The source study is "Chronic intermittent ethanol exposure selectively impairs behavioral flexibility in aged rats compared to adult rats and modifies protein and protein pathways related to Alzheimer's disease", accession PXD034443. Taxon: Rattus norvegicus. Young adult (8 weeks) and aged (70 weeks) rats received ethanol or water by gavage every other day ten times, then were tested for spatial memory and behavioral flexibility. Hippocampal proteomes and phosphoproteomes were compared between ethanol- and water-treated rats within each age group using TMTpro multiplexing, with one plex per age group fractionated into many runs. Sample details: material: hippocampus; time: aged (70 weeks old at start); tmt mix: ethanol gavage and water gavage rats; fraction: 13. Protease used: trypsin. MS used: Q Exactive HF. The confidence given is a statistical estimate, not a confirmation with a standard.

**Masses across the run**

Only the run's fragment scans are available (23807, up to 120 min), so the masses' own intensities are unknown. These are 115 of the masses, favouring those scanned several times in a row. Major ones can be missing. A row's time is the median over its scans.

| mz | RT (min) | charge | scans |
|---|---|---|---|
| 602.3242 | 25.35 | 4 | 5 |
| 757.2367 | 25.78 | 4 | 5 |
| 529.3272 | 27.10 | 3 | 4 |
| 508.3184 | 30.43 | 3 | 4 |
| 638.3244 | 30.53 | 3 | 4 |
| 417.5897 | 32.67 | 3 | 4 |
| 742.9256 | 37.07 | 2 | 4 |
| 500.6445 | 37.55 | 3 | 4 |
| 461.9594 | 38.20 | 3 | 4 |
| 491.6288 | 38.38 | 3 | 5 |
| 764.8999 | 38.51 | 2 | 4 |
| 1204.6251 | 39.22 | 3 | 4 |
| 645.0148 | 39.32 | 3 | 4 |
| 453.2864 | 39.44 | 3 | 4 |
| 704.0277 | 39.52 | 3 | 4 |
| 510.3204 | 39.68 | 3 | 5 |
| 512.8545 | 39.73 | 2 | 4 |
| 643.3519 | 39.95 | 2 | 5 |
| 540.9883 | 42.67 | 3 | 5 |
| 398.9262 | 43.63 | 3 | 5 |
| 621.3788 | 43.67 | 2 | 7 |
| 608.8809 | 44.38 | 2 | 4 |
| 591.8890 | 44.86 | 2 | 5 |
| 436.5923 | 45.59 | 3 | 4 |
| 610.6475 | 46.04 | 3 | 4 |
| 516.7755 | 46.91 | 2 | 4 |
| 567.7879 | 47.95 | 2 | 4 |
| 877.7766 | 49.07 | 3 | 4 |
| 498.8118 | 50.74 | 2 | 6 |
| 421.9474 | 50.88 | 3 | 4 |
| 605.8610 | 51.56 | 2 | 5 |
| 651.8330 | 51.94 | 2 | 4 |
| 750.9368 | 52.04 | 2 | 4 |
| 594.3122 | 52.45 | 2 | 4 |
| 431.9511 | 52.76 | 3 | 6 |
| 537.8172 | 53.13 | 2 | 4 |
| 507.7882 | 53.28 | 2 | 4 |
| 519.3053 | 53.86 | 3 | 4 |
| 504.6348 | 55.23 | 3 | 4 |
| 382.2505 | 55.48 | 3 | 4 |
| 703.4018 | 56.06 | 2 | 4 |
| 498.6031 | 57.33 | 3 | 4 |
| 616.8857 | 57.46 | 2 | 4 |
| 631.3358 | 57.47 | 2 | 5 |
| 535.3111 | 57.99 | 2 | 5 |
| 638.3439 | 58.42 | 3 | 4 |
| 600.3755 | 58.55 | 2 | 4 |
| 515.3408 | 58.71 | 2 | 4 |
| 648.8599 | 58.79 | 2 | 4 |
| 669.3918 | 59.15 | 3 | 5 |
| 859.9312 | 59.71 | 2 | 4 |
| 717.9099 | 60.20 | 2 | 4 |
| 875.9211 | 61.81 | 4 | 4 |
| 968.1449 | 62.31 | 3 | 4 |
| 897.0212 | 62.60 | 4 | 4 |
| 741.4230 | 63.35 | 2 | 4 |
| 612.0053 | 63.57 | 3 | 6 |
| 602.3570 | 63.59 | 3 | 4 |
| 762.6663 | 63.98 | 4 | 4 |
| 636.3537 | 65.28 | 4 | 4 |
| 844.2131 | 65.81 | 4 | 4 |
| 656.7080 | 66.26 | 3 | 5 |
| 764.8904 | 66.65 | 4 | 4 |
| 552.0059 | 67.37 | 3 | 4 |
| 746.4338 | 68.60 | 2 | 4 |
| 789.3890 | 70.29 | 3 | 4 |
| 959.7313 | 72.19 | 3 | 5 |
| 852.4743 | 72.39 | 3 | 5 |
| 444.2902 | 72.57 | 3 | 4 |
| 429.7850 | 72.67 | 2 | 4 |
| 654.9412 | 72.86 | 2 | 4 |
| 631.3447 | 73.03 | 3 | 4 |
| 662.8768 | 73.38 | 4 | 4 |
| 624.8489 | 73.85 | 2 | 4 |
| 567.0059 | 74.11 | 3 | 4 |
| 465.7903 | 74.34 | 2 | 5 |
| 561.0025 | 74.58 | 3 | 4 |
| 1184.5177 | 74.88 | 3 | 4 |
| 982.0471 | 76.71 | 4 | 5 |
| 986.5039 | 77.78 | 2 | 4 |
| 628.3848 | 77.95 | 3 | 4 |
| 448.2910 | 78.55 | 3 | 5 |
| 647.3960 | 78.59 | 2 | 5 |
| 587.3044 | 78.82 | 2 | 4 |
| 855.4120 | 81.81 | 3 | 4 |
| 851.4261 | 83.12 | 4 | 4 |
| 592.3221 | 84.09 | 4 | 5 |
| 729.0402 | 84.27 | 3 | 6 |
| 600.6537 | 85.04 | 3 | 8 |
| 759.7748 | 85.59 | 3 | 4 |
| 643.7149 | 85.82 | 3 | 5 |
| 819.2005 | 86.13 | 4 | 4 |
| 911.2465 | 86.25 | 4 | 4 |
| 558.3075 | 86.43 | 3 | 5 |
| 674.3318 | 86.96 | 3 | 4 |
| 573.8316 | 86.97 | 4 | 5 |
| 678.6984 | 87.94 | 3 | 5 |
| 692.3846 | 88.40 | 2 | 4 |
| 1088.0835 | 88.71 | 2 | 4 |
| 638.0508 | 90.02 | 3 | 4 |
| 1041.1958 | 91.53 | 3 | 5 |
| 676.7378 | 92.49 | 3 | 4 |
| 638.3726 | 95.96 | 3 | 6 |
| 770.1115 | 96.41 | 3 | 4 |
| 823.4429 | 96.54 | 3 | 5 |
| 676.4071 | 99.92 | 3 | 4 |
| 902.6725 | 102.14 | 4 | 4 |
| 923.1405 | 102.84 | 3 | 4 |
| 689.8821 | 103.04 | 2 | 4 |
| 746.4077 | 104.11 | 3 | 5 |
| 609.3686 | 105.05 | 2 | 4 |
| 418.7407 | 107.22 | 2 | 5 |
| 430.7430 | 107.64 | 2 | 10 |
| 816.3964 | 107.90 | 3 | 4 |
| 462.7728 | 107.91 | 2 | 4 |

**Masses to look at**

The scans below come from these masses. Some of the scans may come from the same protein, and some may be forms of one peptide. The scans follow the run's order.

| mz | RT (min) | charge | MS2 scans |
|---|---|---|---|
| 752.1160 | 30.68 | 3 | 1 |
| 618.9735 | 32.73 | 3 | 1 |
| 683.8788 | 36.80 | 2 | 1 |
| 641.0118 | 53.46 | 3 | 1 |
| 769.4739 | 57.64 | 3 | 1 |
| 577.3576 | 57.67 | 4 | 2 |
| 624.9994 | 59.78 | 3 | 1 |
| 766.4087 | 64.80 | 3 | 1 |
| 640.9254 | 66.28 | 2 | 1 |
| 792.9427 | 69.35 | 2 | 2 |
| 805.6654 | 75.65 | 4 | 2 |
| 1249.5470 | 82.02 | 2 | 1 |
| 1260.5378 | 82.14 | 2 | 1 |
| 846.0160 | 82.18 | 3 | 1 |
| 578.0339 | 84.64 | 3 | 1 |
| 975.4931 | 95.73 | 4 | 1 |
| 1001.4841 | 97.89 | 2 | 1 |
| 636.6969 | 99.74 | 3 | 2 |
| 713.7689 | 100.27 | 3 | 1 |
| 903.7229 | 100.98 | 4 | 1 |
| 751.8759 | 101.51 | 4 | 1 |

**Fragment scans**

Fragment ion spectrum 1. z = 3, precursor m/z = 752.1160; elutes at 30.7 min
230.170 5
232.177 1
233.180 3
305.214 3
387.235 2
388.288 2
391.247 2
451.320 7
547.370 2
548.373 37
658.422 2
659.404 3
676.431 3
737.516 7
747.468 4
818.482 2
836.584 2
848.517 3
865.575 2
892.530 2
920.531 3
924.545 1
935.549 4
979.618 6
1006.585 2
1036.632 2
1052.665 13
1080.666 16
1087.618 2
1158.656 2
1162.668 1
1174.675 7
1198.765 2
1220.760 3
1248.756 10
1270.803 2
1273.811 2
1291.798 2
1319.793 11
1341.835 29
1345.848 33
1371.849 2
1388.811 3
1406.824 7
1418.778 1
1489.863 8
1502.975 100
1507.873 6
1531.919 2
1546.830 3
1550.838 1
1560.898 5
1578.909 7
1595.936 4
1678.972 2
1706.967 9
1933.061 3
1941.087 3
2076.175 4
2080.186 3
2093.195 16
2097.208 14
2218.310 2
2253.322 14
Suggested sequence: [TMTpro]-K[TMTpro]QNTPAASTAQPK[TMTpro]
Probability correct: 99%
Close rivals: none found
From: Coiled-coil and C2 domain-containing protein 1A (Cc2d1a, A0A8L2QP71)
Peak identities:
230.170 5 ?
232.177 1 ?
233.180 3 ?
305.214 3 tag ion
387.235 2 ?
388.288 2 ?
391.247 2 ?
451.320 7 y1
547.370 2 ?
548.373 37 y2
658.422 2 y3-H2O
659.404 3 y3-NH3
676.431 3 y3
737.516 7 b1
747.468 4 y4
818.482 2 ?
836.584 2 ?
848.517 3 y5
865.575 2 b2
892.530 2 ?
920.531 3 ?
924.545 1 ?
935.549 4 y6
979.618 6 b3
1006.585 2 y7
1036.632 2 ?
1052.665 13 a4
1080.666 16 b4
1087.618 2 ?
1158.656 2 ?
1162.668 1 ?
1174.675 7 y9
1198.765 2 ?
1220.760 3 a6
1248.756 10 b6
1270.803 2 ?
1273.811 2 ?
1291.798 2 a7
1319.793 11 b7
1341.835 29 ?
1345.848 33 ?
1371.849 2 ?
1388.811 3 b8-H2O
1406.824 7 b8
1418.778 1 ?
1489.863 8 b9-H2O
1502.975 100 ?
1507.873 6 b9
1531.919 2 ?
1546.830 3 ?
1550.838 1 ?
1560.898 5 b10-H2O
1578.909 7 b10
1595.936 4 ?
1678.972 2 a11
1706.967 9 b11
1933.061 3 ?
1941.087 3 ?
2076.175 4 ?
2080.186 3 ?
2093.195 16 ?
2097.208 14 ?
2218.310 2 ?
2253.322 14 ?

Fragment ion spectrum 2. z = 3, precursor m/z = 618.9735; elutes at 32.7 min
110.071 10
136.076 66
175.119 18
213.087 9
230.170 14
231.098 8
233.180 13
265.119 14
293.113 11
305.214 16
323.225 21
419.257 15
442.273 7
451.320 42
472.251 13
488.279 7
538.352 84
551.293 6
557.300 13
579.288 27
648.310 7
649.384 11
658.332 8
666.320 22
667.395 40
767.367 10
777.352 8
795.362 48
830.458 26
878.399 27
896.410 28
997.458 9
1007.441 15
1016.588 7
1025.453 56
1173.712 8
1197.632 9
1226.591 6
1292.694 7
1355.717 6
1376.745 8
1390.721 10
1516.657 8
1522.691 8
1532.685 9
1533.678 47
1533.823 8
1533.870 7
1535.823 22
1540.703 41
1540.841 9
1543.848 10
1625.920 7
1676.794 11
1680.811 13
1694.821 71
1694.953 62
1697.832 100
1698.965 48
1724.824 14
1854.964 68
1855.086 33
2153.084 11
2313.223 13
Suggested sequence: [TMTpro]-NC[Carbamidomethyl]SETQ[Deamidated]YESK[TMTpro]
Probability correct: 99%
Close rivals: none found
From: 14-3-3 protein gamma (Ywhag, P61983)
Peak identities:
110.071 10 ?
136.076 66 Imm-Y
175.119 18 ?
213.087 9 ?
230.170 14 ?
231.098 8 ?
233.180 13 ?
265.119 14 ?
293.113 11 ?
305.214 16 tag ion
323.225 21 ?
419.257 15 b1
442.273 7 ?
451.320 42 y1
472.251 13 ?
488.279 7 ?
538.352 84 y2
551.293 6 a2
557.300 13 ?
579.288 27 b2
648.310 7 b3-H2O
649.384 11 y3-H2O
658.332 8 ?
666.320 22 b3
667.395 40 y3
767.367 10 a4
777.352 8 b4-H2O
795.362 48 b4
830.458 26 y4
878.399 27 b5-H2O
896.410 28 b5
997.458 9 a6
1007.441 15 b6-H2O
1016.588 7 ?
1025.453 56 b6
1173.712 8 ?
1197.632 9 ?
1226.591 6 ?
1292.694 7 ?
1355.717 6 ?
1376.745 8 ?
1390.721 10 ?
1516.657 8 ?
1522.691 8 ?
1532.685 9 ?
1533.678 47 ?
1533.823 8 ?
1533.870 7 ?
1535.823 22 ?
1540.703 41 ?
1540.841 9 ?
1543.848 10 ?
1625.920 7 ?
1676.794 11 ?
1680.811 13 ?
1694.821 71 ?
1694.953 62 ?
1697.832 100 ?
1698.965 48 ?
1724.824 14 ?
1854.964 68 ?
1855.086 33 ?
2153.084 11 ?
2313.223 13 ?

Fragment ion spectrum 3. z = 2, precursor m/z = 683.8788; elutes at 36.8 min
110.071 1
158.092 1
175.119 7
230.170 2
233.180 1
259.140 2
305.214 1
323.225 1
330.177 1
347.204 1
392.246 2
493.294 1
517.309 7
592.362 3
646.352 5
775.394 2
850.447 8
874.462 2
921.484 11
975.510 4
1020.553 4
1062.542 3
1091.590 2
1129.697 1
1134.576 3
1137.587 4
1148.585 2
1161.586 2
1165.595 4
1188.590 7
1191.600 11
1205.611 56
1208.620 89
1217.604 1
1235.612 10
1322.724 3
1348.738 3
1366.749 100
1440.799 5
Suggested sequence: [TMTpro]-STVEEAVATR
Probability correct: 99%
Close rivals: none found
From: Apoptotic chromatin condensation inducer in the nucleus (Acin1, E9PST5)
Peak identities:
110.071 1 ?
158.092 1 y1-NH3
175.119 7 y1
230.170 2 ?
233.180 1 ?
259.140 2 y2-NH3
305.214 1 tag ion
323.225 1 ?
330.177 1 y3-NH3
347.204 1 y3
392.246 2 b1
493.294 1 b2
517.309 7 y5
592.362 3 b3
646.352 5 y6
775.394 2 y7
850.447 8 b5
874.462 2 y8
921.484 11 b6
975.510 4 y9
1020.553 4 b7
1062.542 3 ?
1091.590 2 b8
1129.697 1 ?
1134.576 3 ?
1137.587 4 ?
1148.585 2 ?
1161.586 2 ?
1165.595 4 ?
1188.590 7 ?
1191.600 11 ?
1205.611 56 ?
1208.620 89 ?
1217.604 1 ?
1235.612 10 ?
1322.724 3 ?
1348.738 3 ?
1366.749 100 parent
1440.799 5 ?

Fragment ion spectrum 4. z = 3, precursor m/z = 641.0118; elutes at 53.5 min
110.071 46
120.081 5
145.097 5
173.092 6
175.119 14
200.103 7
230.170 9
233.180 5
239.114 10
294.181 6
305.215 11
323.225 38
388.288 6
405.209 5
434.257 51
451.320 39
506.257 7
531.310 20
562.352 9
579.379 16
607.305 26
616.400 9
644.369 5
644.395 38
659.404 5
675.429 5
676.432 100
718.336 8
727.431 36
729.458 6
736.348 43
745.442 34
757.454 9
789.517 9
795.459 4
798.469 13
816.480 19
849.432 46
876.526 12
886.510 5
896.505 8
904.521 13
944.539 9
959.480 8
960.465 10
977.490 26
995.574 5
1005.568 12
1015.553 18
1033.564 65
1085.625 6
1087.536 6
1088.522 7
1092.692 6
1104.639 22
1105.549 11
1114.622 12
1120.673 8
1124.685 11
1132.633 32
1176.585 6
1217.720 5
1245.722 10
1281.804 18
Suggested sequence: [TMTpro]-EPLTAQQLETTTER
Probability correct: 99%
Close rivals: none found
From: Coiled-coil and C2 domain-containing protein 1A (Cc2d1a, A0A8L2QP71)
Peak identities:
110.071 46 ?
120.081 5 ?
145.097 5 int. TA-CO
173.092 6 int. TA
175.119 14 y1
200.103 7 int. AQ
230.170 9 ?
233.180 5 ?
239.114 10 ?
294.181 6 ?
305.215 11 tag ion
323.225 38 ?
388.288 6 ?
405.209 5 y3
434.257 51 b1
451.320 39 ?
506.257 7 y4
531.310 20 b2
562.352 9 ?
579.379 16 ?
607.305 26 y5
616.400 9 a3
644.369 5 ?
644.395 38 b3
659.404 5 ?
675.429 5 ?
676.432 100 ?
718.336 8 y6-H2O
727.431 36 b4-H2O
729.458 6 ?
736.348 43 y6
745.442 34 b4
757.454 9 ?
789.517 9 ?
795.459 4 ?
798.469 13 b5-H2O
816.480 19 b5
849.432 46 y7
876.526 12 ?
886.510 5 ?
896.505 8 ?
904.521 13 ?
944.539 9 b6
959.480 8 y8-H2O
960.465 10 y8-NH3
977.490 26 y8
995.574 5 ?
1005.568 12 ?
1015.553 18 ?
1033.564 65 ?
1085.625 6 ?
1087.536 6 y9-H2O
1088.522 7 y9-NH3
1092.692 6 ?
1104.639 22 ?
1105.549 11 y9
1114.622 12 ?
1120.673 8 ?
1124.685 11 ?
1132.633 32 ?
1176.585 6 y10
1217.720 5 ?
1245.722 10 ?
1281.804 18 ?

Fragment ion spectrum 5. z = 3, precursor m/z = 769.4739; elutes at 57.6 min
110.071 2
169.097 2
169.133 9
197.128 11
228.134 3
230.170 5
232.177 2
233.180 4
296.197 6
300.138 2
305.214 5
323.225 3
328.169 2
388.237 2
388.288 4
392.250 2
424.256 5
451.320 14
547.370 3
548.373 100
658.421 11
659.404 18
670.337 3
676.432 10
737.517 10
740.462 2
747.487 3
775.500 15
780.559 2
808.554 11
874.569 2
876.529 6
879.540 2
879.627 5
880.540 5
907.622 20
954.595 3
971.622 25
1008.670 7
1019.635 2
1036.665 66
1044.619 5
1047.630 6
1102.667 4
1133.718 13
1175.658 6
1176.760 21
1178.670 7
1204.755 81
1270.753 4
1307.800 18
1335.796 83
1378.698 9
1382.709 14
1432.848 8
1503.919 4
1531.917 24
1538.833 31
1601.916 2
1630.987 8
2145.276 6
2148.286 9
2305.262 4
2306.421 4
Suggested sequence: [TMTpro]-K[TMTpro]AVEPAMPVVQPK[TMTpro]
Probability correct: 99%
Close rivals: none found
From: Coiled-coil and C2 domain-containing protein 1A (Cc2d1a, A0A8L2QP71)
Peak identities:
110.071 2 ?
169.097 2 int. PA
169.133 9 int. PV-CO
197.128 11 int. PV
228.134 3 int. VQ
230.170 5 ?
232.177 2 ?
233.180 4 ?
296.197 6 int. PVV
300.138 2 int. PAM
305.214 5 tag ion
323.225 3 ?
328.169 2 int. MPV
388.237 2 ?
388.288 4 ?
392.250 2 ?
424.256 5 int. PVVQ
451.320 14 y1
547.370 3 ?
548.373 100 y2
658.421 11 y3-H2O
659.404 18 y3-NH3
670.337 3 ?
676.432 10 y3
737.517 10 b1
740.462 2 ?
747.487 3 ?
775.500 15 y4
780.559 2 a2
808.554 11 b2
874.569 2 y5
876.529 6 ?
879.540 2 ?
879.627 5 a3
880.540 5 ?
907.622 20 b3
954.595 3 y6-NH3
971.622 25 y6
1008.670 7 a4
1019.635 2 b4-NH3
1036.665 66 b4
1044.619 5 ?
1047.630 6 ?
1102.667 4 y7
1133.718 13 b5
1175.658 6 ?
1176.760 21 a6
1178.670 7 ?
1204.755 81 b6
1270.753 4 y9
1307.800 18 a7
1335.796 83 b7
1378.698 9 ?
1382.709 14 ?
1432.848 8 b8
1503.919 4 a9
1531.917 24 b9
1538.833 31 ?
1601.916 2 ?
1630.987 8 b10
2145.276 6 ?
2148.286 9 ?
2305.262 4 ?
2306.421 4 parent

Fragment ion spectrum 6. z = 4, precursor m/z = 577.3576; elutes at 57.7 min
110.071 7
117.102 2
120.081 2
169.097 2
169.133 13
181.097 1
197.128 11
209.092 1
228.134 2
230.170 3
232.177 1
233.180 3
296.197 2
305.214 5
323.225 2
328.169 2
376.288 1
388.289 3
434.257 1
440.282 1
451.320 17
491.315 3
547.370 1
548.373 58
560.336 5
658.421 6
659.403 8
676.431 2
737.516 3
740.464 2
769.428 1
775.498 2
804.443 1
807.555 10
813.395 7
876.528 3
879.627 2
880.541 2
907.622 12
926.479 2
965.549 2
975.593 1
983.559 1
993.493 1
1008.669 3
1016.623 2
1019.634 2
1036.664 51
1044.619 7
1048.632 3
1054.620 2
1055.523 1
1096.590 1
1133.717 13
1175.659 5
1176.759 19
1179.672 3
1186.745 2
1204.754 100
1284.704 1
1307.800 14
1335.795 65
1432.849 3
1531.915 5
The same neutral mass as scan 5, in a different charge state and at about the same time. The peaks in common include that scan's b6, b7, b8, b9, y1, y2, y3 and y4.
Suggested sequence: [TMTpro]-K[TMTpro]AVEPAMPVVQPK[TMTpro]
Probability correct: 99%
Close rivals: none found
From: Coiled-coil and C2 domain-containing protein 1A (Cc2d1a, A0A8L2QP71)
Peak identities:
110.071 7 ?
117.102 2 ?
120.081 2 ?
169.097 2 int. PA
169.133 13 int. PV-CO
181.097 1 ?
197.128 11 int. PV
209.092 1 ?
228.134 2 int. VQ
230.170 3 ?
232.177 1 ?
233.180 3 ?
296.197 2 int. PVV
305.214 5 tag ion
323.225 2 ?
328.169 2 int. MPV
376.288 1 ?
388.289 3 ?
434.257 1 ?
440.282 1 ?
451.320 17 y1
491.315 3 ?
547.370 1 ?
548.373 58 y2
560.336 5 ?
658.421 6 y3-H2O
659.403 8 y3-NH3
676.431 2 y3
737.516 3 b1
740.464 2 ?
769.428 1 ?
775.498 2 y4
804.443 1 ?
807.555 10 ?
813.395 7 ?
876.528 3 ?
879.627 2 a3
880.541 2 ?
907.622 12 b3
926.479 2 ?
965.549 2 ?
975.593 1 ?
983.559 1 ?
993.493 1 ?
1008.669 3 a4
1016.623 2 ?
1019.634 2 b4-NH3
1036.664 51 b4
1044.619 7 ?
1048.632 3 ?
1054.620 2 ?
1055.523 1 ?
1096.590 1 ?
1133.717 13 b5
1175.659 5 ?
1176.759 19 a6
1179.672 3 ?
1186.745 2 b6-H2O
1204.754 100 b6
1284.704 1 ?
1307.800 14 a7
1335.795 65 b7
1432.849 3 b8
1531.915 5 b9

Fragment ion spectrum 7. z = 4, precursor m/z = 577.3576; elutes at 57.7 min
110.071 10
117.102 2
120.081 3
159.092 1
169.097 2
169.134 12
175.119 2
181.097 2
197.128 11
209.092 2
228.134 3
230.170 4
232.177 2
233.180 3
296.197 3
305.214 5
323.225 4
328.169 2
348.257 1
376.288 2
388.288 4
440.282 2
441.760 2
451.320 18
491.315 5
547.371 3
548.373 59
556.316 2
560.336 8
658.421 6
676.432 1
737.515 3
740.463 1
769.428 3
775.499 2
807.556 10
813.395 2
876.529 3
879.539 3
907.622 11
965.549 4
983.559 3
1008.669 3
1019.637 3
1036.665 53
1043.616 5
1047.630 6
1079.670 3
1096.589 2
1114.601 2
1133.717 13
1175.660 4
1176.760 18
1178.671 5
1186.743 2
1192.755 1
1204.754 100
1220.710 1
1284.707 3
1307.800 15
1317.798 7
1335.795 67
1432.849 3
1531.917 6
The same precursor as scan 6 and at about the same time. Shared peaks include scan 6's b6, b7, b8, b9, y1, y2, y3 and y4.
Suggested sequence: [TMTpro]-K[TMTpro]AVEPAMPVVQPK[TMTpro]
Probability correct: 99%
Close rivals: none found
From: Coiled-coil and C2 domain-containing protein 1A (Cc2d1a, A0A8L2QP71)
Peak identities:
110.071 10 ?
117.102 2 ?
120.081 3 ?
159.092 1 ?
169.097 2 int. PA
169.134 12 int. PV-CO
175.119 2 ?
181.097 2 ?
197.128 11 int. PV
209.092 2 ?
228.134 3 int. VQ
230.170 4 ?
232.177 2 ?
233.180 3 ?
296.197 3 int. PVV
305.214 5 tag ion
323.225 4 ?
328.169 2 int. MPV
348.257 1 ?
376.288 2 ?
388.288 4 ?
440.282 2 ?
441.760 2 ?
451.320 18 y1
491.315 5 ?
547.371 3 ?
548.373 59 y2
556.316 2 ?
560.336 8 ?
658.421 6 y3-H2O
676.432 1 y3
737.515 3 b1
740.463 1 ?
769.428 3 ?
775.499 2 y4
807.556 10 ?
813.395 2 ?
876.529 3 ?
879.539 3 ?
907.622 11 b3
965.549 4 ?
983.559 3 ?
1008.669 3 a4
1019.637 3 b4-NH3
1036.665 53 b4
1043.616 5 ?
1047.630 6 ?
1079.670 3 ?
1096.589 2 ?
1114.601 2 ?
1133.717 13 b5
1175.660 4 ?
1176.760 18 a6
1178.671 5 ?
1186.743 2 b6-H2O
1192.755 1 ?
1204.754 100 b6
1220.710 1 ?
1284.707 3 ?
1307.800 15 a7
1317.798 7 ?
1335.795 67 b7
1432.849 3 b8
1531.917 6 b9

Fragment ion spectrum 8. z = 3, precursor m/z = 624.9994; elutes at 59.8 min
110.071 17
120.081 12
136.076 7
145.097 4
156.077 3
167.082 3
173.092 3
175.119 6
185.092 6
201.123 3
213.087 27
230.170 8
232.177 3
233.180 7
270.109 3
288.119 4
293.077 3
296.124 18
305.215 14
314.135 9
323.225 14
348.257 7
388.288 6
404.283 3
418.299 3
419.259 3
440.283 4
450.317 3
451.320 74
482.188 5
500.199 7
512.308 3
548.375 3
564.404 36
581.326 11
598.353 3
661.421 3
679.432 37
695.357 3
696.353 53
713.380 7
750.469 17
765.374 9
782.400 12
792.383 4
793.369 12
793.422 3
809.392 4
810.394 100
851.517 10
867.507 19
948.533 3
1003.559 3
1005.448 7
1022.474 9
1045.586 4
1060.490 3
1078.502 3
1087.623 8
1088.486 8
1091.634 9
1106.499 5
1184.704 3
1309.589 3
Suggested sequence: [TMTpro]-EFDNPDTADLK[TMTpro]
Probability correct: 99%
Close rivals: none found
From: RCC1 and BTB domain-containing protein 2 (Rcbtb2, Q6P798)
Peak identities:
110.071 17 ?
120.081 12 Imm-F
136.076 7 ?
145.097 4 int. TA-CO
156.077 3 ?
167.082 3 ?
173.092 3 int. TA
175.119 6 ?
185.092 6 int. PD-CO
201.123 3 ?
213.087 27 int. PD
230.170 8 ?
232.177 3 ?
233.180 7 ?
270.109 3 int. DTA-H2O
288.119 4 int. DTA
293.077 3 ?
296.124 18 int. PDT-H2O
305.215 14 tag ion
314.135 9 int. PDT
323.225 14 ?
348.257 7 ?
388.288 6 ?
404.283 3 ?
418.299 3 ?
419.259 3 ?
440.283 4 ?
450.317 3 ?
451.320 74 y1
482.188 5 ?
500.199 7 int. PDTAD
512.308 3 ?
548.375 3 ?
564.404 36 y2
581.326 11 b2
598.353 3 ?
661.421 3 y3-H2O
679.432 37 y3
695.357 3 ?
696.353 53 b3
713.380 7 ?
750.469 17 y4
765.374 9 ?
782.400 12 a4
792.383 4 b4-H2O
793.369 12 b4-NH3
793.422 3 ?
809.392 4 ?
810.394 100 b4
851.517 10 y5
867.507 19 ?
948.533 3 y6-H2O
1003.559 3 ?
1005.448 7 b6-NH3
1022.474 9 b6
1045.586 4 y7-H2O
1060.490 3 ?
1078.502 3 ?
1087.623 8 ?
1088.486 8 ?
1091.634 9 ?
1106.499 5 b7-NH3
1184.704 3 ?
1309.589 3 b9

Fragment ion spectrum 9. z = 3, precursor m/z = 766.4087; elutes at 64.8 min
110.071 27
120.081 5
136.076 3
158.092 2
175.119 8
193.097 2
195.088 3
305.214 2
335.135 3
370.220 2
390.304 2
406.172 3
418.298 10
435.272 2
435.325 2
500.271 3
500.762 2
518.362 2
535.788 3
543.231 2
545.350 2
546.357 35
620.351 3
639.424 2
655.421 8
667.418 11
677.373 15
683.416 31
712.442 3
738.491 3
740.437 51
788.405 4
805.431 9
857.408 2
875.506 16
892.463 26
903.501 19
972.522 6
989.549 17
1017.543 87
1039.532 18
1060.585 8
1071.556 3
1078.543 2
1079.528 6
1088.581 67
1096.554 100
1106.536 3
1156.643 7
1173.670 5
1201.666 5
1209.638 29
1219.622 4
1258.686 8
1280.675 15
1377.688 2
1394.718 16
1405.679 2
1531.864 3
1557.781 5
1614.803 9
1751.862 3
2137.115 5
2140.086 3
Suggested sequence: [TMTpro]-LQHGYNAIGFSQGGQFLR
Probability correct: 99%
Close rivals: none found
From: Palmitoyl-protein thioesterase 1 (Ppt1, P45479)
Peak identities:
110.071 27 Imm-H
120.081 5 Imm-F
136.076 3 Imm-Y
158.092 2 y1-NH3
175.119 8 y1
193.097 2 ?
195.088 3 int. HG
305.214 2 tag ion
335.135 3 int. GYN
370.220 2 ?
390.304 2 a1
406.172 3 int. GYNA
418.298 10 b1
435.272 2 y3
435.325 2 ?
500.271 3 b6-H2O++
500.762 2 b6-NH3++
518.362 2 a2
535.788 3 b7-H2O++
543.231 2 ?
545.350 2 ?
546.357 35 b2
620.351 3 y5
639.424 2 ?
655.421 8 a3
667.418 11 ?
677.373 15 y6
683.416 31 b3
712.442 3 a4
738.491 3 ?
740.437 51 b4
788.405 4 y7-NH3
805.431 9 y7
857.408 2 ?
875.506 16 a5
892.463 26 y8
903.501 19 b5
972.522 6 ?
989.549 17 a6
1017.543 87 b6
1039.532 18 y9
1060.585 8 a7
1071.556 3 b7-NH3
1078.543 2 y10-H2O
1079.528 6 y10-NH3
1088.581 67 b7
1096.554 100 y10
1106.536 3 ?
1156.643 7 ?
1173.670 5 a8
1201.666 5 b8
1209.638 29 y11
1219.622 4 ?
1258.686 8 b9
1280.675 15 y12
1377.688 2 y13-NH3
1394.718 16 y13
1405.679 2 ?
1531.864 3 ?
1557.781 5 y14
1614.803 9 y15
1751.862 3 y16
2137.115 5 ?
2140.086 3 ?

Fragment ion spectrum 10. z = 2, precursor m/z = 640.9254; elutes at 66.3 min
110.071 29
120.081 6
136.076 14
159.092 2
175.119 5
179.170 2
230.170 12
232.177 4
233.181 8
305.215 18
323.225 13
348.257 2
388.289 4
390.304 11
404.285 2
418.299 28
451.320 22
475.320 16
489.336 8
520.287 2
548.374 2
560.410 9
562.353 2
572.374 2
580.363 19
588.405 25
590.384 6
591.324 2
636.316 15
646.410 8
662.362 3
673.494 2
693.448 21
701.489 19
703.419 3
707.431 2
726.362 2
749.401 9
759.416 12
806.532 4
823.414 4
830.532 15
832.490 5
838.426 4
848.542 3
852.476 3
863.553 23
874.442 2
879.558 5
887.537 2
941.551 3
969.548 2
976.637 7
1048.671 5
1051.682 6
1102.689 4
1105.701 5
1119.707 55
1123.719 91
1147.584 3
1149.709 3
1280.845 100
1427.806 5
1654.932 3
Suggested sequence: no reliable match

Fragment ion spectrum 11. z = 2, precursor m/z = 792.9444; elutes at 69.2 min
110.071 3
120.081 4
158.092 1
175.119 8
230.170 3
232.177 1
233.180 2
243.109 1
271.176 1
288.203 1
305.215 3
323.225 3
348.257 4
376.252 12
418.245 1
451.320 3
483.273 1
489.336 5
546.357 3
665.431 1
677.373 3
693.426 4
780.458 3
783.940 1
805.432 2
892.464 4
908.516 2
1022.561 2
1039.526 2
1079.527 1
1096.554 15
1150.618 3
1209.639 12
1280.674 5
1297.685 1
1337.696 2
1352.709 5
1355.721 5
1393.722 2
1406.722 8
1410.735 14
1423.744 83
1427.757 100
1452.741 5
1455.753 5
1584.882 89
Relative to scan 9, this peptide measures about 712.33 Da lighter. Shared peaks include scan 9's y1, y6, y7, y8, y9, y10 and y11. Moved by the same mass: scan 9's b7 to 376.25 (b1 here), b8 to 489.34 (b2 here), b9 to 546.36 (b3 here).
Suggested sequence: [TMTpro]-AIGFSQGGQFLR
Probability correct: 99%
Close rivals: none found
From: Palmitoyl-protein thioesterase 1 (Ppt1, P45479)
Peak identities:
110.071 3 ?
120.081 4 Imm-F
158.092 1 y1-NH3
175.119 8 y1
230.170 3 ?
232.177 1 ?
233.180 2 ?
243.109 1 int. QGG
271.176 1 y2-NH3
288.203 1 y2
305.215 3 tag ion
323.225 3 ?
348.257 4 a1
376.252 12 b1
418.245 1 y3-NH3
451.320 3 ?
483.273 1 ?
489.336 5 b2
546.357 3 b3
665.431 1 a4
677.373 3 y6
693.426 4 b4
780.458 3 b5
783.940 1 parent-H2O++
805.432 2 y7
892.464 4 y8
908.516 2 b6
1022.561 2 b8
1039.526 2 y9
1079.527 1 y10-NH3
1096.554 15 y10
1150.618 3 b9
1209.639 12 y11
1280.674 5 ?
1297.685 1 b10
1337.696 2 ?
1352.709 5 ?
1355.721 5 ?
1393.722 2 ?
1406.722 8 ?
1410.735 14 ?
1423.744 83 ?
1427.757 100 ?
1452.741 5 ?
1455.753 5 ?
1584.882 89 parent

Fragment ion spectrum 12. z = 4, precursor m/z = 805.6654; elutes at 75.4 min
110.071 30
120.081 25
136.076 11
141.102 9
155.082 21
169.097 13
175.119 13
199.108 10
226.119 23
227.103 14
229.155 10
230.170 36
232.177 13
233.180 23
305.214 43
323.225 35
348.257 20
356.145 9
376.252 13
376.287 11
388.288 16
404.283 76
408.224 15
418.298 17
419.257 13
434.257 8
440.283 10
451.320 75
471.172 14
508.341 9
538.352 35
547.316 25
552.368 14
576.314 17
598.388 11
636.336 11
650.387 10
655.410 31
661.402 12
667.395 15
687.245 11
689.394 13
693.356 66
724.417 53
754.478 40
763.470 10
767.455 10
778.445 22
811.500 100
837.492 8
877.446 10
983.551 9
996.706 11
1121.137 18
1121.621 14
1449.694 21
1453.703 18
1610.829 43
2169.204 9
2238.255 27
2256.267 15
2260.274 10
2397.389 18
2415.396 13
Suggested sequence: [TMTpro]-VPPGVGPAIPEEDTDTASEESLGESK[TMTpro]
Probability correct: 90%
Close rivals: none found
From: Diacylglycerol kinase (Dgkh, D3ZSZ6)
Peak identities:
110.071 30 ?
120.081 25 ?
136.076 11 ?
141.102 9 ?
155.082 21 ?
169.097 13 ?
175.119 13 ?
199.108 10 ?
226.119 23 int. GPA
227.103 14 ?
229.155 10 ?
230.170 36 ?
232.177 13 ?
233.180 23 ?
305.214 43 tag ion
323.225 35 ?
348.257 20 ?
356.145 9 int. PEE
376.252 13 ?
376.287 11 a1
388.288 16 ?
404.283 76 b1
408.224 15 int. PPGVG
418.298 17 ?
419.257 13 y5++
434.257 8 ?
440.283 10 ?
451.320 75 y1
471.172 14 int. PEED
508.341 9 ?
538.352 35 y2
547.316 25 ?
552.368 14 ?
576.314 17 ?
598.388 11 b3
636.336 11 ?
650.387 10 ?
655.410 31 b4
661.402 12 ?
667.395 15 y3
687.245 11 int. PEEDTD
689.394 13 ?
693.356 66 ?
724.417 53 y4
754.478 40 b5
763.470 10 ?
767.455 10 ?
778.445 22 ?
811.500 100 b6
837.492 8 ?
877.446 10 ?
983.551 9 ?
996.706 11 ?
1121.137 18 ?
1121.621 14 ?
1449.694 21 ?
1453.703 18 ?
1610.829 43 ?
2169.204 9 ?
2238.255 27 ?
2256.267 15 ?
2260.274 10 ?
2397.389 18 ?
2415.396 13 ?

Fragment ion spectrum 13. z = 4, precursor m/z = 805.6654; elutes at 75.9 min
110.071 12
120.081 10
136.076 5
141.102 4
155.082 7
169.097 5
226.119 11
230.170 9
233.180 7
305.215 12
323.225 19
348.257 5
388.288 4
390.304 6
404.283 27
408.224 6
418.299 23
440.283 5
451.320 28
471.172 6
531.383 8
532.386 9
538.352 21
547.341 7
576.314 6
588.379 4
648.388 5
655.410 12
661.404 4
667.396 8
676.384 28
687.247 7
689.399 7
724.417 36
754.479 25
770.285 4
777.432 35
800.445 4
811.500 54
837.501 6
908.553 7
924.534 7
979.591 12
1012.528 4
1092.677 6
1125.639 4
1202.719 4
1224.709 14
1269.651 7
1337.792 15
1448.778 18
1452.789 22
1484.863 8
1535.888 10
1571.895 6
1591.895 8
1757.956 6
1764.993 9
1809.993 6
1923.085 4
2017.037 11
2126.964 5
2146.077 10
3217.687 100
Same precursor as scan 12 and at about the same time. Recurring here: that scan's b1, b4, b5, b6, y1, y2, y3 and y4.
Suggested sequence: [TMTpro]-VPPGVGPAIPEEDTDTASEESLGESK[TMTpro]
Probability correct: 99%
Close rivals: none found
From: Diacylglycerol kinase (Dgkh, D3ZSZ6)
Peak identities:
110.071 12 ?
120.081 10 ?
136.076 5 ?
141.102 4 ?
155.082 7 ?
169.097 5 ?
226.119 11 int. GPA
230.170 9 ?
233.180 7 ?
305.215 12 tag ion
323.225 19 ?
348.257 5 ?
388.288 4 ?
390.304 6 ?
404.283 27 b1
408.224 6 int. PPGVG
418.299 23 ?
440.283 5 ?
451.320 28 y1
471.172 6 int. PEED
531.383 8 ?
532.386 9 ?
538.352 21 y2
547.341 7 ?
576.314 6 ?
588.379 4 ?
648.388 5 ?
655.410 12 b4
661.404 4 ?
667.396 8 y3
676.384 28 ?
687.247 7 int. PEEDTD
689.399 7 ?
724.417 36 y4
754.479 25 b5
770.285 4 ?
777.432 35 ?
800.445 4 ?
811.500 54 b6
837.501 6 y5
908.553 7 b7
924.534 7 y6
979.591 12 b8
1012.528 4 ?
1092.677 6 b9
1125.639 4 ?
1202.719 4 ?
1224.709 14 ?
1269.651 7 y9
1337.792 15 ?
1448.778 18 ?
1452.789 22 ?
1484.863 8 ?
1535.888 10 ?
1571.895 6 ?
1591.895 8 ?
1757.956 6 ?
1764.993 9 ?
1809.993 6 ?
1923.085 4 ?
2017.037 11 ?
2126.964 5 ?
2146.077 10 ?
3217.687 100 ?

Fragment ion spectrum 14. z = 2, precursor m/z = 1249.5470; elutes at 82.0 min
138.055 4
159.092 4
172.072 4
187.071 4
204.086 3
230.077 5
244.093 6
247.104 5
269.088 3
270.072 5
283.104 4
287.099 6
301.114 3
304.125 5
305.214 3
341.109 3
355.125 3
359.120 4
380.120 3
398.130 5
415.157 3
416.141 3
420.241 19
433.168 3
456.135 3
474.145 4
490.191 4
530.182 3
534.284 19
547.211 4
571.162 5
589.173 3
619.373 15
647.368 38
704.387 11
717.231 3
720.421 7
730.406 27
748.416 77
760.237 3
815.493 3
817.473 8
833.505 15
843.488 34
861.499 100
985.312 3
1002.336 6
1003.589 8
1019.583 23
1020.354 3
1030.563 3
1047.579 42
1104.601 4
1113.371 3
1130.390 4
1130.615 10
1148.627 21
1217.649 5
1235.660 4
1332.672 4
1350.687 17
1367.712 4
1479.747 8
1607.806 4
Suggested sequence: [TMTpro]-DNLTLWTSDQQDDDGGEGNN
Probability correct: 99%
Close rivals: none found
From: 14-3-3 protein gamma (Ywhag, P61983)
Peak identities:
138.055 4 ?
159.092 4 Imm-W
172.072 4 int. GN
187.071 4 int. GE
204.086 3 ?
230.077 5 y2-NH3
244.093 6 int. DQ
247.104 5 y2
269.088 3 ?
270.072 5 ?
283.104 4 int. EGN-H2O
287.099 6 y3-NH3
301.114 3 int. EGN
304.125 5 y3
305.214 3 tag ion
341.109 3 ?
355.125 3 ?
359.120 4 int. QDD
380.120 3 ?
398.130 5 ?
415.157 3 y4-H2O
416.141 3 y4-NH3
420.241 19 b1
433.168 3 y4
456.135 3 ?
474.145 4 int. QDDD
490.191 4 y5
530.182 3 y6-NH3
534.284 19 b2
547.211 4 y6
571.162 5 ?
589.173 3 ?
619.373 15 a3
647.368 38 b3
704.387 11 ?
717.231 3 ?
720.421 7 a4
730.406 27 b4-H2O
748.416 77 b4
760.237 3 y8-NH3
815.493 3 ?
817.473 8 ?
833.505 15 a5
843.488 34 b5-H2O
861.499 100 b5
985.312 3 ?
1002.336 6 y10-H2O
1003.589 8 ?
1019.583 23 a6
1020.354 3 y10
1030.563 3 b6-NH3
1047.579 42 b6
1104.601 4 ?
1113.371 3 ?
1130.390 4 y11-H2O
1130.615 10 b7-H2O
1148.627 21 b7
1217.649 5 b8-H2O
1235.660 4 b8
1332.672 4 b9-H2O
1350.687 17 b9
1367.712 4 ?
1479.747 8 ?
1607.806 4 ?

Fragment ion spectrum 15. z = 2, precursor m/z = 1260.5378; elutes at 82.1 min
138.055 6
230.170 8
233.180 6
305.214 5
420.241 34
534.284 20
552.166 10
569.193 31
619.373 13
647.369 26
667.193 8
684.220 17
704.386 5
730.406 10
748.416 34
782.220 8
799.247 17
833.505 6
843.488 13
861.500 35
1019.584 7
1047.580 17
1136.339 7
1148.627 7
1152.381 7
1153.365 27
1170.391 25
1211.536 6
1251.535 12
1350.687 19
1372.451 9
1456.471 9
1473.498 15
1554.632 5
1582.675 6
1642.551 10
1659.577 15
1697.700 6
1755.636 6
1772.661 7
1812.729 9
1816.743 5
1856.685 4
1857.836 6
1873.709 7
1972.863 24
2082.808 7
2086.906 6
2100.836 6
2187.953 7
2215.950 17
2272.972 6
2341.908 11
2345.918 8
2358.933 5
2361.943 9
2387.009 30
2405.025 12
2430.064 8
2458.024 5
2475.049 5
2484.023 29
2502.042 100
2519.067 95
Against scan 14, the neutral mass is about 21.98 Da heavier. Recurring here: that scan's b1, b2, b3, b4, b5, b6, b7 and b9. Moved by the same mass: scan 14's y6 to 569.19.
Suggested sequence: [TMTpro]-DNLTLWTSDQQDDDGGEGNN with a sodium ion in place of a proton (+21.982 Da) (unlocalised)
Probability correct: 90%
Close rivals: none found
From: 14-3-3 protein gamma (Ywhag, P61983)
Peak identities:
138.055 6 ?
230.170 8 ?
233.180 6 ?
305.214 5 tag ion
420.241 34 b1
534.284 20 b2
552.166 10 y6-NH3
569.193 31 y6
619.373 13 a3
647.369 26 b3
667.193 8 y7-NH3
684.220 17 y7
704.386 5 ?
730.406 10 b4-H2O
748.416 34 b4
782.220 8 y8-NH3
799.247 17 y8
833.505 6 a5
843.488 13 b5-H2O
861.500 35 b5
1019.584 7 a6
1047.580 17 b6
1136.339 7 ?
1148.627 7 b7
1152.381 7 y11-H2O
1153.365 27 y11-NH3
1170.391 25 y11
1211.536 6 ?
1251.535 12 parent-H2O++
1350.687 19 b9
1372.451 9 y13
1456.471 9 y14-NH3
1473.498 15 y14
1554.632 5 ?
1582.675 6 ?
1642.551 10 y15-NH3
1659.577 15 y15
1697.700 6 ?
1755.636 6 y16-NH3
1772.661 7 y16
1812.729 9 ?
1816.743 5 ?
1856.685 4 y17-NH3
1857.836 6 ?
1873.709 7 y17
1972.863 24 ?
2082.808 7 y19-H2O
2086.906 6 ?
2100.836 6 y19
2187.953 7 ?
2215.950 17 ?
2272.972 6 ?
2341.908 11 ?
2345.918 8 ?
2358.933 5 ?
2361.943 9 ?
2387.009 30 ?
2405.025 12 ?
2430.064 8 ?
2458.024 5 ?
2475.049 5 ?
2484.023 29 ?
2502.042 100 ?
2519.067 95 ?

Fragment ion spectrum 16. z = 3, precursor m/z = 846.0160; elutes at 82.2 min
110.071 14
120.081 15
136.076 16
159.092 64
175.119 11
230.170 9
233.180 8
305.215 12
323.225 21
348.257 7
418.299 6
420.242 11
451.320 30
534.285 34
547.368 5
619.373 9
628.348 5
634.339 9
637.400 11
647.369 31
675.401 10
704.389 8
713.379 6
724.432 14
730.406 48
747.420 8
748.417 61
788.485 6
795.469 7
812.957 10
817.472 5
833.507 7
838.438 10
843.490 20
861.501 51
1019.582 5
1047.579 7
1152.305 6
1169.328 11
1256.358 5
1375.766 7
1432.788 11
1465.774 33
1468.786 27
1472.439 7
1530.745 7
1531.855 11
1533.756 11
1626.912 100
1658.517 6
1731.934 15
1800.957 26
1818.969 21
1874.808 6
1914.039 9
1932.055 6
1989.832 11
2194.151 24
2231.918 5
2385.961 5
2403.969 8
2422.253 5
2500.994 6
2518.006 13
Suggested sequence: [TMTpro]-DNLTLWTSDQQDDDGGEGNN + a calcium ion in place of two protons (+37.947 Da) (site open)
Probability correct: 40%
Close rivals: none found
From: 14-3-3 protein gamma (Ywhag, P61983), if the peptide is right
Peak identities:
110.071 14 ?
120.081 15 ?
136.076 16 ?
159.092 64 Imm-W
175.119 11 ?
230.170 9 ?
233.180 8 ?
305.215 12 tag ion
323.225 21 ?
348.257 7 ?
418.299 6 ?
420.242 11 b1
451.320 30 ?
534.285 34 b2
547.368 5 ?
619.373 9 a3
628.348 5 ?
634.339 9 ?
637.400 11 ?
647.369 31 b3
675.401 10 ?
704.389 8 ?
713.379 6 ?
724.432 14 ?
730.406 48 b4-H2O
747.420 8 ?
748.417 61 b4
788.485 6 ?
795.469 7 ?
812.957 10 ?
817.472 5 ?
833.507 7 a5
838.438 10 ?
843.490 20 b5-H2O
861.501 51 b5
1019.582 5 a6
1047.579 7 b6
1152.305 6 ?
1169.328 11 y11-NH3
1256.358 5 ?
1375.766 7 ?
1432.788 11 ?
1465.774 33 ?
1468.786 27 ?
1472.439 7 y14-NH3
1530.745 7 ?
1531.855 11 ?
1533.756 11 ?
1626.912 100 ?
1658.517 6 y15-NH3
1731.934 15 ?
1800.957 26 ?
1818.969 21 ?
1874.808 6 b13
1914.039 9 ?
1932.055 6 ?
1989.832 11 b14
2194.151 24 ?
2231.918 5 ?
2385.961 5 b19-H2O
2403.969 8 b19
2422.253 5 ?
2500.994 6 ?
2518.006 13 ?

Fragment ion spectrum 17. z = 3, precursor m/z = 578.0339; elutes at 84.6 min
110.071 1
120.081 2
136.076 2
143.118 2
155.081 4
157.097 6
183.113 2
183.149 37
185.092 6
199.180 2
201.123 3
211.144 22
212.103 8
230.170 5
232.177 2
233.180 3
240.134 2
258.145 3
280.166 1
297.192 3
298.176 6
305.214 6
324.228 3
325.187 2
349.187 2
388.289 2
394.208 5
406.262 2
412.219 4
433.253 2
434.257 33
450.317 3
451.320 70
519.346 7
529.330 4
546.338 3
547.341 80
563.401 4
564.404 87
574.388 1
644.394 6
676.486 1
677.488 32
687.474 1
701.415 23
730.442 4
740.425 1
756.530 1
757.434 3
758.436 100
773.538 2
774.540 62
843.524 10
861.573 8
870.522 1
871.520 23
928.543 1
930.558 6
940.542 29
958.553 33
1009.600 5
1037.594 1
Suggested sequence: [TMTpro]-ELPGGLSPLLK[TMTpro]
Probability correct: 99%
Close rivals: none found
From: Cdc42 effector protein 2 (Cdc42ep2, Q5PQP4)
Peak identities:
110.071 1 ?
120.081 2 ?
136.076 2 ?
143.118 2 ?
155.081 4 int. PG
157.097 6 int. SP-CO
183.113 2 int. LS-H2O
183.149 37 int. LP-CO
185.092 6 int. SP
199.180 2 ?
201.123 3 int. LS
211.144 22 int. LP
212.103 8 int. PGG
230.170 5 ?
232.177 2 ?
233.180 3 ?
240.134 2 int. GLS-H2O
258.145 3 int. GLS
280.166 1 int. LSP-H2O
297.192 3 ?
298.176 6 int. LSP
305.214 6 tag ion
324.228 3 int. PLL
325.187 2 int. LPGG
349.187 2 ?
388.289 2 ?
394.208 5 ?
406.262 2 a1
412.219 4 int. PGGLS
433.253 2 ?
434.257 33 b1
450.317 3 ?
451.320 70 y1
519.346 7 a2
529.330 4 b2-H2O
546.338 3 ?
547.341 80 b2
563.401 4 ?
564.404 87 y2
574.388 1 ?
644.394 6 b3
676.486 1 ?
677.488 32 y3
687.474 1 ?
701.415 23 b4
730.442 4 a5
740.425 1 b5-H2O
756.530 1 y4-H2O
757.434 3 ?
758.436 100 b5
773.538 2 ?
774.540 62 y4
843.524 10 a6
861.573 8 y5
870.522 1 ?
871.520 23 b6
928.543 1 ?
930.558 6 a7
940.542 29 b7-H2O
958.553 33 b7
1009.600 5 ?
1037.594 1 b8-H2O

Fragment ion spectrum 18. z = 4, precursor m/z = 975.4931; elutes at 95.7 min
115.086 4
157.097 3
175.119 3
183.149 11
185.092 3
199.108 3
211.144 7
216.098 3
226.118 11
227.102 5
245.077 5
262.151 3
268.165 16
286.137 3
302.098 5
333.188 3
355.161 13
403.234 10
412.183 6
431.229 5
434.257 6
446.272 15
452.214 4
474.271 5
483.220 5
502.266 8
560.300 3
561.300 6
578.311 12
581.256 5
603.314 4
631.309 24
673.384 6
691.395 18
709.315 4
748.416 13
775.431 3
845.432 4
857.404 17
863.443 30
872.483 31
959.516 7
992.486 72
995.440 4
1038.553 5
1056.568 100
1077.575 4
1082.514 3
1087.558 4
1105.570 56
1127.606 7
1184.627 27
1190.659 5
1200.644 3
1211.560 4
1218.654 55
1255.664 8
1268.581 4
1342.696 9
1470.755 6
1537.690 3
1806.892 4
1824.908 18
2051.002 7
Suggested sequence: [TMTpro]-EGSLGDELLPLGYAEPEPQEGASAGAPSPTLDLASR
Probability correct: 99%
Close rivals: none found
From: Potassium channel tetramerization domain containing 12 (Kctd12, A0A8I5Y7I2)
Peak identities:
115.086 4 ?
157.097 3 int. PS-CO
175.119 3 y1
183.149 11 int. LP-CO
185.092 3 int. PS
199.108 3 int. PT
211.144 7 int. LP
216.098 3 int. GAS
226.118 11 int. PQ
227.102 5 int. EP
245.077 5 int. DE
262.151 3 y2
268.165 16 int. PLG
286.137 3 ?
302.098 5 int. GDE
333.188 3 y3
355.161 13 int. EPQ
403.234 10 ?
412.183 6 int. PQEG
431.229 5 int. PLGY
434.257 6 b1
446.272 15 y4
452.214 4 int. PEPQ
474.271 5 ?
483.220 5 int. PQEGA
502.266 8 int. PLGYA
560.300 3 b3-H2O
561.300 6 y5
578.311 12 b3
581.256 5 int. PEPQE
603.314 4 ?
631.309 24 int. PLGYAE
673.384 6 b4-H2O
691.395 18 b4
709.315 4 ?
748.416 13 b5
775.431 3 y7
845.432 4 b6-H2O
857.404 17 ?
863.443 30 b6
872.483 31 y8
959.516 7 y9
992.486 72 b7
995.440 4 ?
1038.553 5 y10-H2O
1056.568 100 y10
1077.575 4 a8
1082.514 3 ?
1087.558 4 b8-H2O
1105.570 56 b8
1127.606 7 y11
1184.627 27 y12
1190.659 5 a9
1200.644 3 b9-H2O
1211.560 4 ?
1218.654 55 b9
1255.664 8 y13
1268.581 4 ?
1342.696 9 y14
1470.755 6 y16
1537.690 3 ?
1806.892 4 y19-H2O
1824.908 18 y19
2051.002 7 y21

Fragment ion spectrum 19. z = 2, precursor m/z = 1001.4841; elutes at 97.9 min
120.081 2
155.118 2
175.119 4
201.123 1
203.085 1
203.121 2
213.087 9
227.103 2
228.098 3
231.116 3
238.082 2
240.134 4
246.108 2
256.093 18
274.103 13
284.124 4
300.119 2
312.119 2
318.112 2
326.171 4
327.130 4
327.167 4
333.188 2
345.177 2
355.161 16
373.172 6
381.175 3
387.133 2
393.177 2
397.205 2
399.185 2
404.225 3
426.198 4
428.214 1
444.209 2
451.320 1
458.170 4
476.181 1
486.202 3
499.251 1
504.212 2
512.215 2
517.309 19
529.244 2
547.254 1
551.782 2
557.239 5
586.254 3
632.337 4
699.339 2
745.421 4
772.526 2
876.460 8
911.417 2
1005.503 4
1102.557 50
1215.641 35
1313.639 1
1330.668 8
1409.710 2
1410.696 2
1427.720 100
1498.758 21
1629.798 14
Suggested sequence: none found

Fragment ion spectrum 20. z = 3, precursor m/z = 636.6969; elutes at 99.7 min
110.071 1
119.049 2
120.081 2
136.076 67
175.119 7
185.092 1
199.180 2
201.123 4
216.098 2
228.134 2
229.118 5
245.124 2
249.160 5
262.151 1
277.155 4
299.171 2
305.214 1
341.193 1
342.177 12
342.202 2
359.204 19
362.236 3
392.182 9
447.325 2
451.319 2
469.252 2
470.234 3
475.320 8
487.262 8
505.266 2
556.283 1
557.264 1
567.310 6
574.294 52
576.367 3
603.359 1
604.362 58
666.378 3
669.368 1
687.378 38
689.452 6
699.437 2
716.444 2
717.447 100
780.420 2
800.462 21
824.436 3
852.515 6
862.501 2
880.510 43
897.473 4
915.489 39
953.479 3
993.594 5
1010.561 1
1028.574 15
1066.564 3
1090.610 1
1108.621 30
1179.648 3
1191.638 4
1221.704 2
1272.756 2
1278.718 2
Suggested sequence: [TMTpro]-GLELYLDLLSQPSR
Probability correct: 99%
Close rivals: none found
From: Glutathione S-transferase theta-2 (Gstt2, P30713)
Peak identities:
110.071 1 ?
119.049 2 ?
120.081 2 ?
136.076 67 Imm-Y
175.119 7 y1
185.092 1 int. PS
199.180 2 ?
201.123 4 int. LS
216.098 2 int. SQ
228.134 2 ?
229.118 5 int. LD
245.124 2 y2-NH3
249.160 5 int. LY-CO
262.151 1 y2
277.155 4 int. LY
299.171 2 ?
305.214 1 tag ion
341.193 1 y3-H2O
342.177 12 y3-NH3
342.202 2 int. LDL
359.204 19 y3
362.236 3 b1
392.182 9 int. YLD
447.325 2 a2
451.319 2 ?
469.252 2 y4-H2O
470.234 3 y4-NH3
475.320 8 b2
487.262 8 y4
505.266 2 int. LYLD
556.283 1 y5-H2O
557.264 1 y5-NH3
567.310 6 ?
574.294 52 y5
576.367 3 a3
603.359 1 ?
604.362 58 b3
666.378 3 ?
669.368 1 y6-H2O
687.378 38 y6
689.452 6 a4
699.437 2 b4-H2O
716.444 2 ?
717.447 100 b4
780.420 2 ?
800.462 21 y7
824.436 3 ?
852.515 6 a5
862.501 2 b5-H2O
880.510 43 b5
897.473 4 y8-H2O
915.489 39 y8
953.479 3 ?
993.594 5 b6
1010.561 1 y9-H2O
1028.574 15 y9
1066.564 3 ?
1090.610 1 b7-H2O
1108.621 30 b7
1179.648 3 ?
1191.638 4 y10
1221.704 2 b8
1272.756 2 ?
1278.718 2 ?

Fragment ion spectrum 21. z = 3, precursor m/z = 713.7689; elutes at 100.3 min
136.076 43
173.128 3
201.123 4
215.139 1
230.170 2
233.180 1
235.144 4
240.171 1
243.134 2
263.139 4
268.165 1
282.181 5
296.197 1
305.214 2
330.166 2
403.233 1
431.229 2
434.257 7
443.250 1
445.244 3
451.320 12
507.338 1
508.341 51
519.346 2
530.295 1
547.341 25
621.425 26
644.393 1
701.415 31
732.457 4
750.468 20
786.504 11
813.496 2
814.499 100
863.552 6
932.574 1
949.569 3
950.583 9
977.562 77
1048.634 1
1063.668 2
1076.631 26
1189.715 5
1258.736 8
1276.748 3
Suggested sequence: [TMTpro]-EIPGIYVLSLEIGK[TMTpro]
Probability correct: 99%
Close rivals: none found
From: Palmitoyl-protein thioesterase 1 (Ppt1, P45479)
Peak identities:
136.076 43 Imm-Y
173.128 3 int. LS-CO
201.123 4 int. LS
215.139 1 int. LE-CO
230.170 2 ?
233.180 1 ?
235.144 4 int. YV-CO
240.171 1 ?
243.134 2 int. LE
263.139 4 int. YV
268.165 1 int. IPG
282.181 5 ?
296.197 1 ?
305.214 2 tag ion
330.166 2 int. SLE
403.233 1 ?
431.229 2 int. PGIY
434.257 7 b1
443.250 1 int. LSLE
445.244 3 ?
451.320 12 y1
507.338 1 ?
508.341 51 y2
519.346 2 a2
530.295 1 int. PGIYV
547.341 25 b2
621.425 26 y3
644.393 1 b3
701.415 31 b4
732.457 4 y4-H2O
750.468 20 y4
786.504 11 a5
813.496 2 ?
814.499 100 b5
863.552 6 y5
932.574 1 y6-H2O
949.569 3 a6
950.583 9 y6
977.562 77 b6
1048.634 1 a7
1063.668 2 y7
1076.631 26 b7
1189.715 5 b8
1258.736 8 b9-H2O
1276.748 3 b9

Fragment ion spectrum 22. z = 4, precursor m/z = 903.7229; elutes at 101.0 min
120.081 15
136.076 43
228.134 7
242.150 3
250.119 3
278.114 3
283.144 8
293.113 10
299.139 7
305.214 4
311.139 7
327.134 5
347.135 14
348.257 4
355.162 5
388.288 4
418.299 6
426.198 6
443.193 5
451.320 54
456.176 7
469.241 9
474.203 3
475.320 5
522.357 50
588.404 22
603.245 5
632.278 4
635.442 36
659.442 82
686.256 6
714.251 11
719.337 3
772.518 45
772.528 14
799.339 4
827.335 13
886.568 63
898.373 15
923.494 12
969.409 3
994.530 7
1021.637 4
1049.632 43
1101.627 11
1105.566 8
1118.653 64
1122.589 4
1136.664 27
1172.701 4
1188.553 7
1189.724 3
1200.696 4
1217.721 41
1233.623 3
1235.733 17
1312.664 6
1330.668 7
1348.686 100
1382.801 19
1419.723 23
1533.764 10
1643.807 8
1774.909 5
Suggested sequence: [TMTpro]-LGLALNYSVFYYEIQNAPEQAC[Trioxidation]HLAK[TMTpro]
Probability correct: 90%
Close rivals: none found
From: 14-3-3 protein gamma (Ywhag, P61983)
Peak identities:
120.081 15 Imm-F
136.076 43 Imm-Y
228.134 7 int. LN
242.150 3 int. IQ
250.119 3 int. NY-CO
278.114 3 int. NY
283.144 8 int. FY-CO
293.113 10 int. YE
299.139 7 int. YY-CO
305.214 4 tag ion
311.139 7 int. FY
327.134 5 int. YY
347.135 14 ?
348.257 4 ?
355.162 5 int. PEQ
388.288 4 ?
418.299 6 b1
426.198 6 int. APEQ
443.193 5 ?
451.320 54 y1
456.176 7 int. YYE
469.241 9 ?
474.203 3 int. FYY
475.320 5 b2
522.357 50 y2
588.404 22 b3
603.245 5 int. FYYE
632.278 4 ?
635.442 36 y3
659.442 82 b4
686.256 6 ?
714.251 11 int. PEQAC[Trioxidation]H
719.337 3 ?
772.518 45 ?
772.528 14 b5
799.339 4 ?
827.335 13 ?
886.568 63 b6
898.373 15 ?
923.494 12 y5
969.409 3 ?
994.530 7 y6
1021.637 4 a7
1049.632 43 b7
1101.627 11 ?
1105.566 8 y7-NH3
1118.653 64 b8-H2O
1122.589 4 y7
1136.664 27 b8
1172.701 4 ?
1188.553 7 ?
1189.724 3 ?
1200.696 4 ?
1217.721 41 b9-H2O
1233.623 3 y8-H2O
1235.733 17 b9
1312.664 6 ?
1330.668 7 y9-H2O
1348.686 100 y9
1382.801 19 b10
1419.723 23 y10
1533.764 10 y11
1643.807 8 y12-H2O
1774.909 5 y13

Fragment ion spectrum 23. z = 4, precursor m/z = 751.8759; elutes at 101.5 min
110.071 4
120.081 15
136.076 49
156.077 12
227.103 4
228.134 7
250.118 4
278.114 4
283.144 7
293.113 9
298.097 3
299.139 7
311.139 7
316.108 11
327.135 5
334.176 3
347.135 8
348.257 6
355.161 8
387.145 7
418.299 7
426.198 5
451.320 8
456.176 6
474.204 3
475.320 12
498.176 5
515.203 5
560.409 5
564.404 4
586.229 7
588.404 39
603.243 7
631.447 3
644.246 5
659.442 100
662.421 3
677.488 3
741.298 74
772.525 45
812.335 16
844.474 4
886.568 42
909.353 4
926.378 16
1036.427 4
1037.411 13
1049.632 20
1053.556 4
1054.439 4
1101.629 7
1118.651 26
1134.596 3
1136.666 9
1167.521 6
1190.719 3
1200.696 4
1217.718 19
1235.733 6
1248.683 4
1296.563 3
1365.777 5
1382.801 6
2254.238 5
Relative to scan 22, the neutral mass is about 607.39 Da lighter. Shared peaks include that scan's b3, b4, b5, b6, b7, b8, b9 and b10. Shifted by that mass: that scan's y5 to 316.11 (y2 here), y6 to 387.15 (y3 here), y7 to 515.20 (y4 here), y9 to 741.30 (y6 here), y10 to 812.34 (y7 here).
Suggested sequence: [TMTpro]-LGLALNYSVFYYEIQNAPEQAC[Carbamidomethyl]H
Probability correct: 99%
Close rivals: none found
From: 14-3-3 protein gamma (Ywhag, P61983)
Peak identities:
110.071 4 Imm-H
120.081 15 Imm-F
136.076 49 Imm-Y
156.077 12 y1
227.103 4 int. PE
228.134 7 int. LN
250.118 4 int. NY-CO
278.114 4 int. NY
283.144 7 int. FY-CO
293.113 9 int. YE
298.097 3 y2-H2O
299.139 7 int. YY-CO
311.139 7 int. FY
316.108 11 y2
327.135 5 int. YY
334.176 3 int. SVF
347.135 8 ?
348.257 6 ?
355.161 8 int. PEQ
387.145 7 y3
418.299 7 b1
426.198 5 int. APEQ
451.320 8 ?
456.176 6 int. YYE
474.204 3 int. FYY
475.320 12 b2
498.176 5 y4-NH3
515.203 5 y4
560.409 5 a3
564.404 4 ?
586.229 7 int. PEQAC[Carbamidomethyl]
588.404 39 b3
603.243 7 int. FYYE
631.447 3 a4
644.246 5 y5
659.442 100 b4
662.421 3 ?
677.488 3 ?
741.298 74 y6
772.525 45 b5
812.335 16 y7
844.474 4 ?
886.568 42 b6
909.353 4 y8-NH3
926.378 16 y8
1036.427 4 y9-H2O
1037.411 13 y9-NH3
1049.632 20 b7
1053.556 4 ?
1054.439 4 y9
1101.629 7 ?
1118.651 26 b8-H2O
1134.596 3 ?
1136.666 9 b8
1167.521 6 y10
1190.719 3 ?
1200.696 4 ?
1217.718 19 b9-H2O
1235.733 6 b9
1248.683 4 ?
1296.563 3 y11
1365.777 5 b10-NH3
1382.801 6 b10
2254.238 5 ?

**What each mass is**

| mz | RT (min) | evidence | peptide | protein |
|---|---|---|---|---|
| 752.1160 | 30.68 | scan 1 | [TMTpro]-K[TMTpro]QNTPAASTAQPK[TMTpro] | Cc2d1a |
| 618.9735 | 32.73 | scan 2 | [TMTpro]-NC[Carbamidomethyl]SETQ[Deamidated]YESK[TMTpro] | Ywhag |
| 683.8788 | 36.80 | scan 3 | [TMTpro]-STVEEAVATR | Acin1 |
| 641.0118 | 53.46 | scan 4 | [TMTpro]-EPLTAQQLETTTER | Cc2d1a |
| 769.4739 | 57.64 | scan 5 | [TMTpro]-K[TMTpro]AVEPAMPVVQPK[TMTpro] | Cc2d1a |
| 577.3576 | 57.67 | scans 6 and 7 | [TMTpro]-K[TMTpro]AVEPAMPVVQPK[TMTpro] | Cc2d1a |
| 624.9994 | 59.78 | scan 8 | [TMTpro]-EFDNPDTADLK[TMTpro] | Rcbtb2 |
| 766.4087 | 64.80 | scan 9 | [TMTpro]-LQHGYNAIGFSQGGQFLR | Ppt1 |
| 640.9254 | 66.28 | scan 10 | not assigned | - |
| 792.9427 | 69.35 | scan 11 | [TMTpro]-AIGFSQGGQFLR | Ppt1 |
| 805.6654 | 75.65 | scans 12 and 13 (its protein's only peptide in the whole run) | [TMTpro]-VPPGVGPAIPEEDTDTASEESLGESK[TMTpro] | Dgkh (rests on one peptide) |
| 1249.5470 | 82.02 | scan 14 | [TMTpro]-DNLTLWTSDQQDDDGGEGNN | Ywhag |
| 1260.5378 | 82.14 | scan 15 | [TMTpro]-DNLTLWTSDQQDDDGGEGNN with a sodium ion in place of a proton (+21.982 Da); the site is not settled | Ywhag |
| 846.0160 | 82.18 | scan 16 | [TMTpro]-DNLTLWTSDQQDDDGGEGNN + a calcium ion in place of two protons (+37.947 Da) (site open) (only a guess) | Ywhag, if the peptide is right |
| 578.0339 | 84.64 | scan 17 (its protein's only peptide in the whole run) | [TMTpro]-ELPGGLSPLLK[TMTpro] | Cdc42ep2 (rests on one peptide) |
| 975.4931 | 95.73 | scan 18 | [TMTpro]-EGSLGDELLPLGYAEPEPQEGASAGAPSPTLDLASR | Kctd12 |
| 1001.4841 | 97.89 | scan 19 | not assigned | - |
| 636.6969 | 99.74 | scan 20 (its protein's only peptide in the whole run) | [TMTpro]-GLELYLDLLSQPSR | Gstt2 (rests on one peptide) |
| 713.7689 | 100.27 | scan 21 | [TMTpro]-EIPGIYVLSLEIGK[TMTpro] | Ppt1 |
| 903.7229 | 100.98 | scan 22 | [TMTpro]-LGLALNYSVFYYEIQNAPEQAC[Trioxidation]HLAK[TMTpro] | Ywhag |
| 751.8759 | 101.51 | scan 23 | [TMTpro]-LGLALNYSVFYYEIQNAPEQAC[Carbamidomethyl]H | Ywhag |

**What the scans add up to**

- Scans 1, 4, 5, 6 and 7: 3 peptides of Coiled-coil and C2 domain-containing protein 1A (Cc2d1a, A0A8L2QP71). These scans cover residues 114-126, 444-456 and 784-797 of its 942 residues.
- Scans 2, 14, 15, 22 and 23: 4 peptides of 14-3-3 protein gamma (Ywhag, P61983). These scans cover residues 111-120, 173-198 and 228-247 of its 247 residues. Scan 16 may belong here too.
- Scans 9, 11 and 21: 3 peptides of Palmitoyl-protein thioesterase 1 (Ppt1, P45479). These scans cover residues 61-74 and 105-122 of its 306 residues.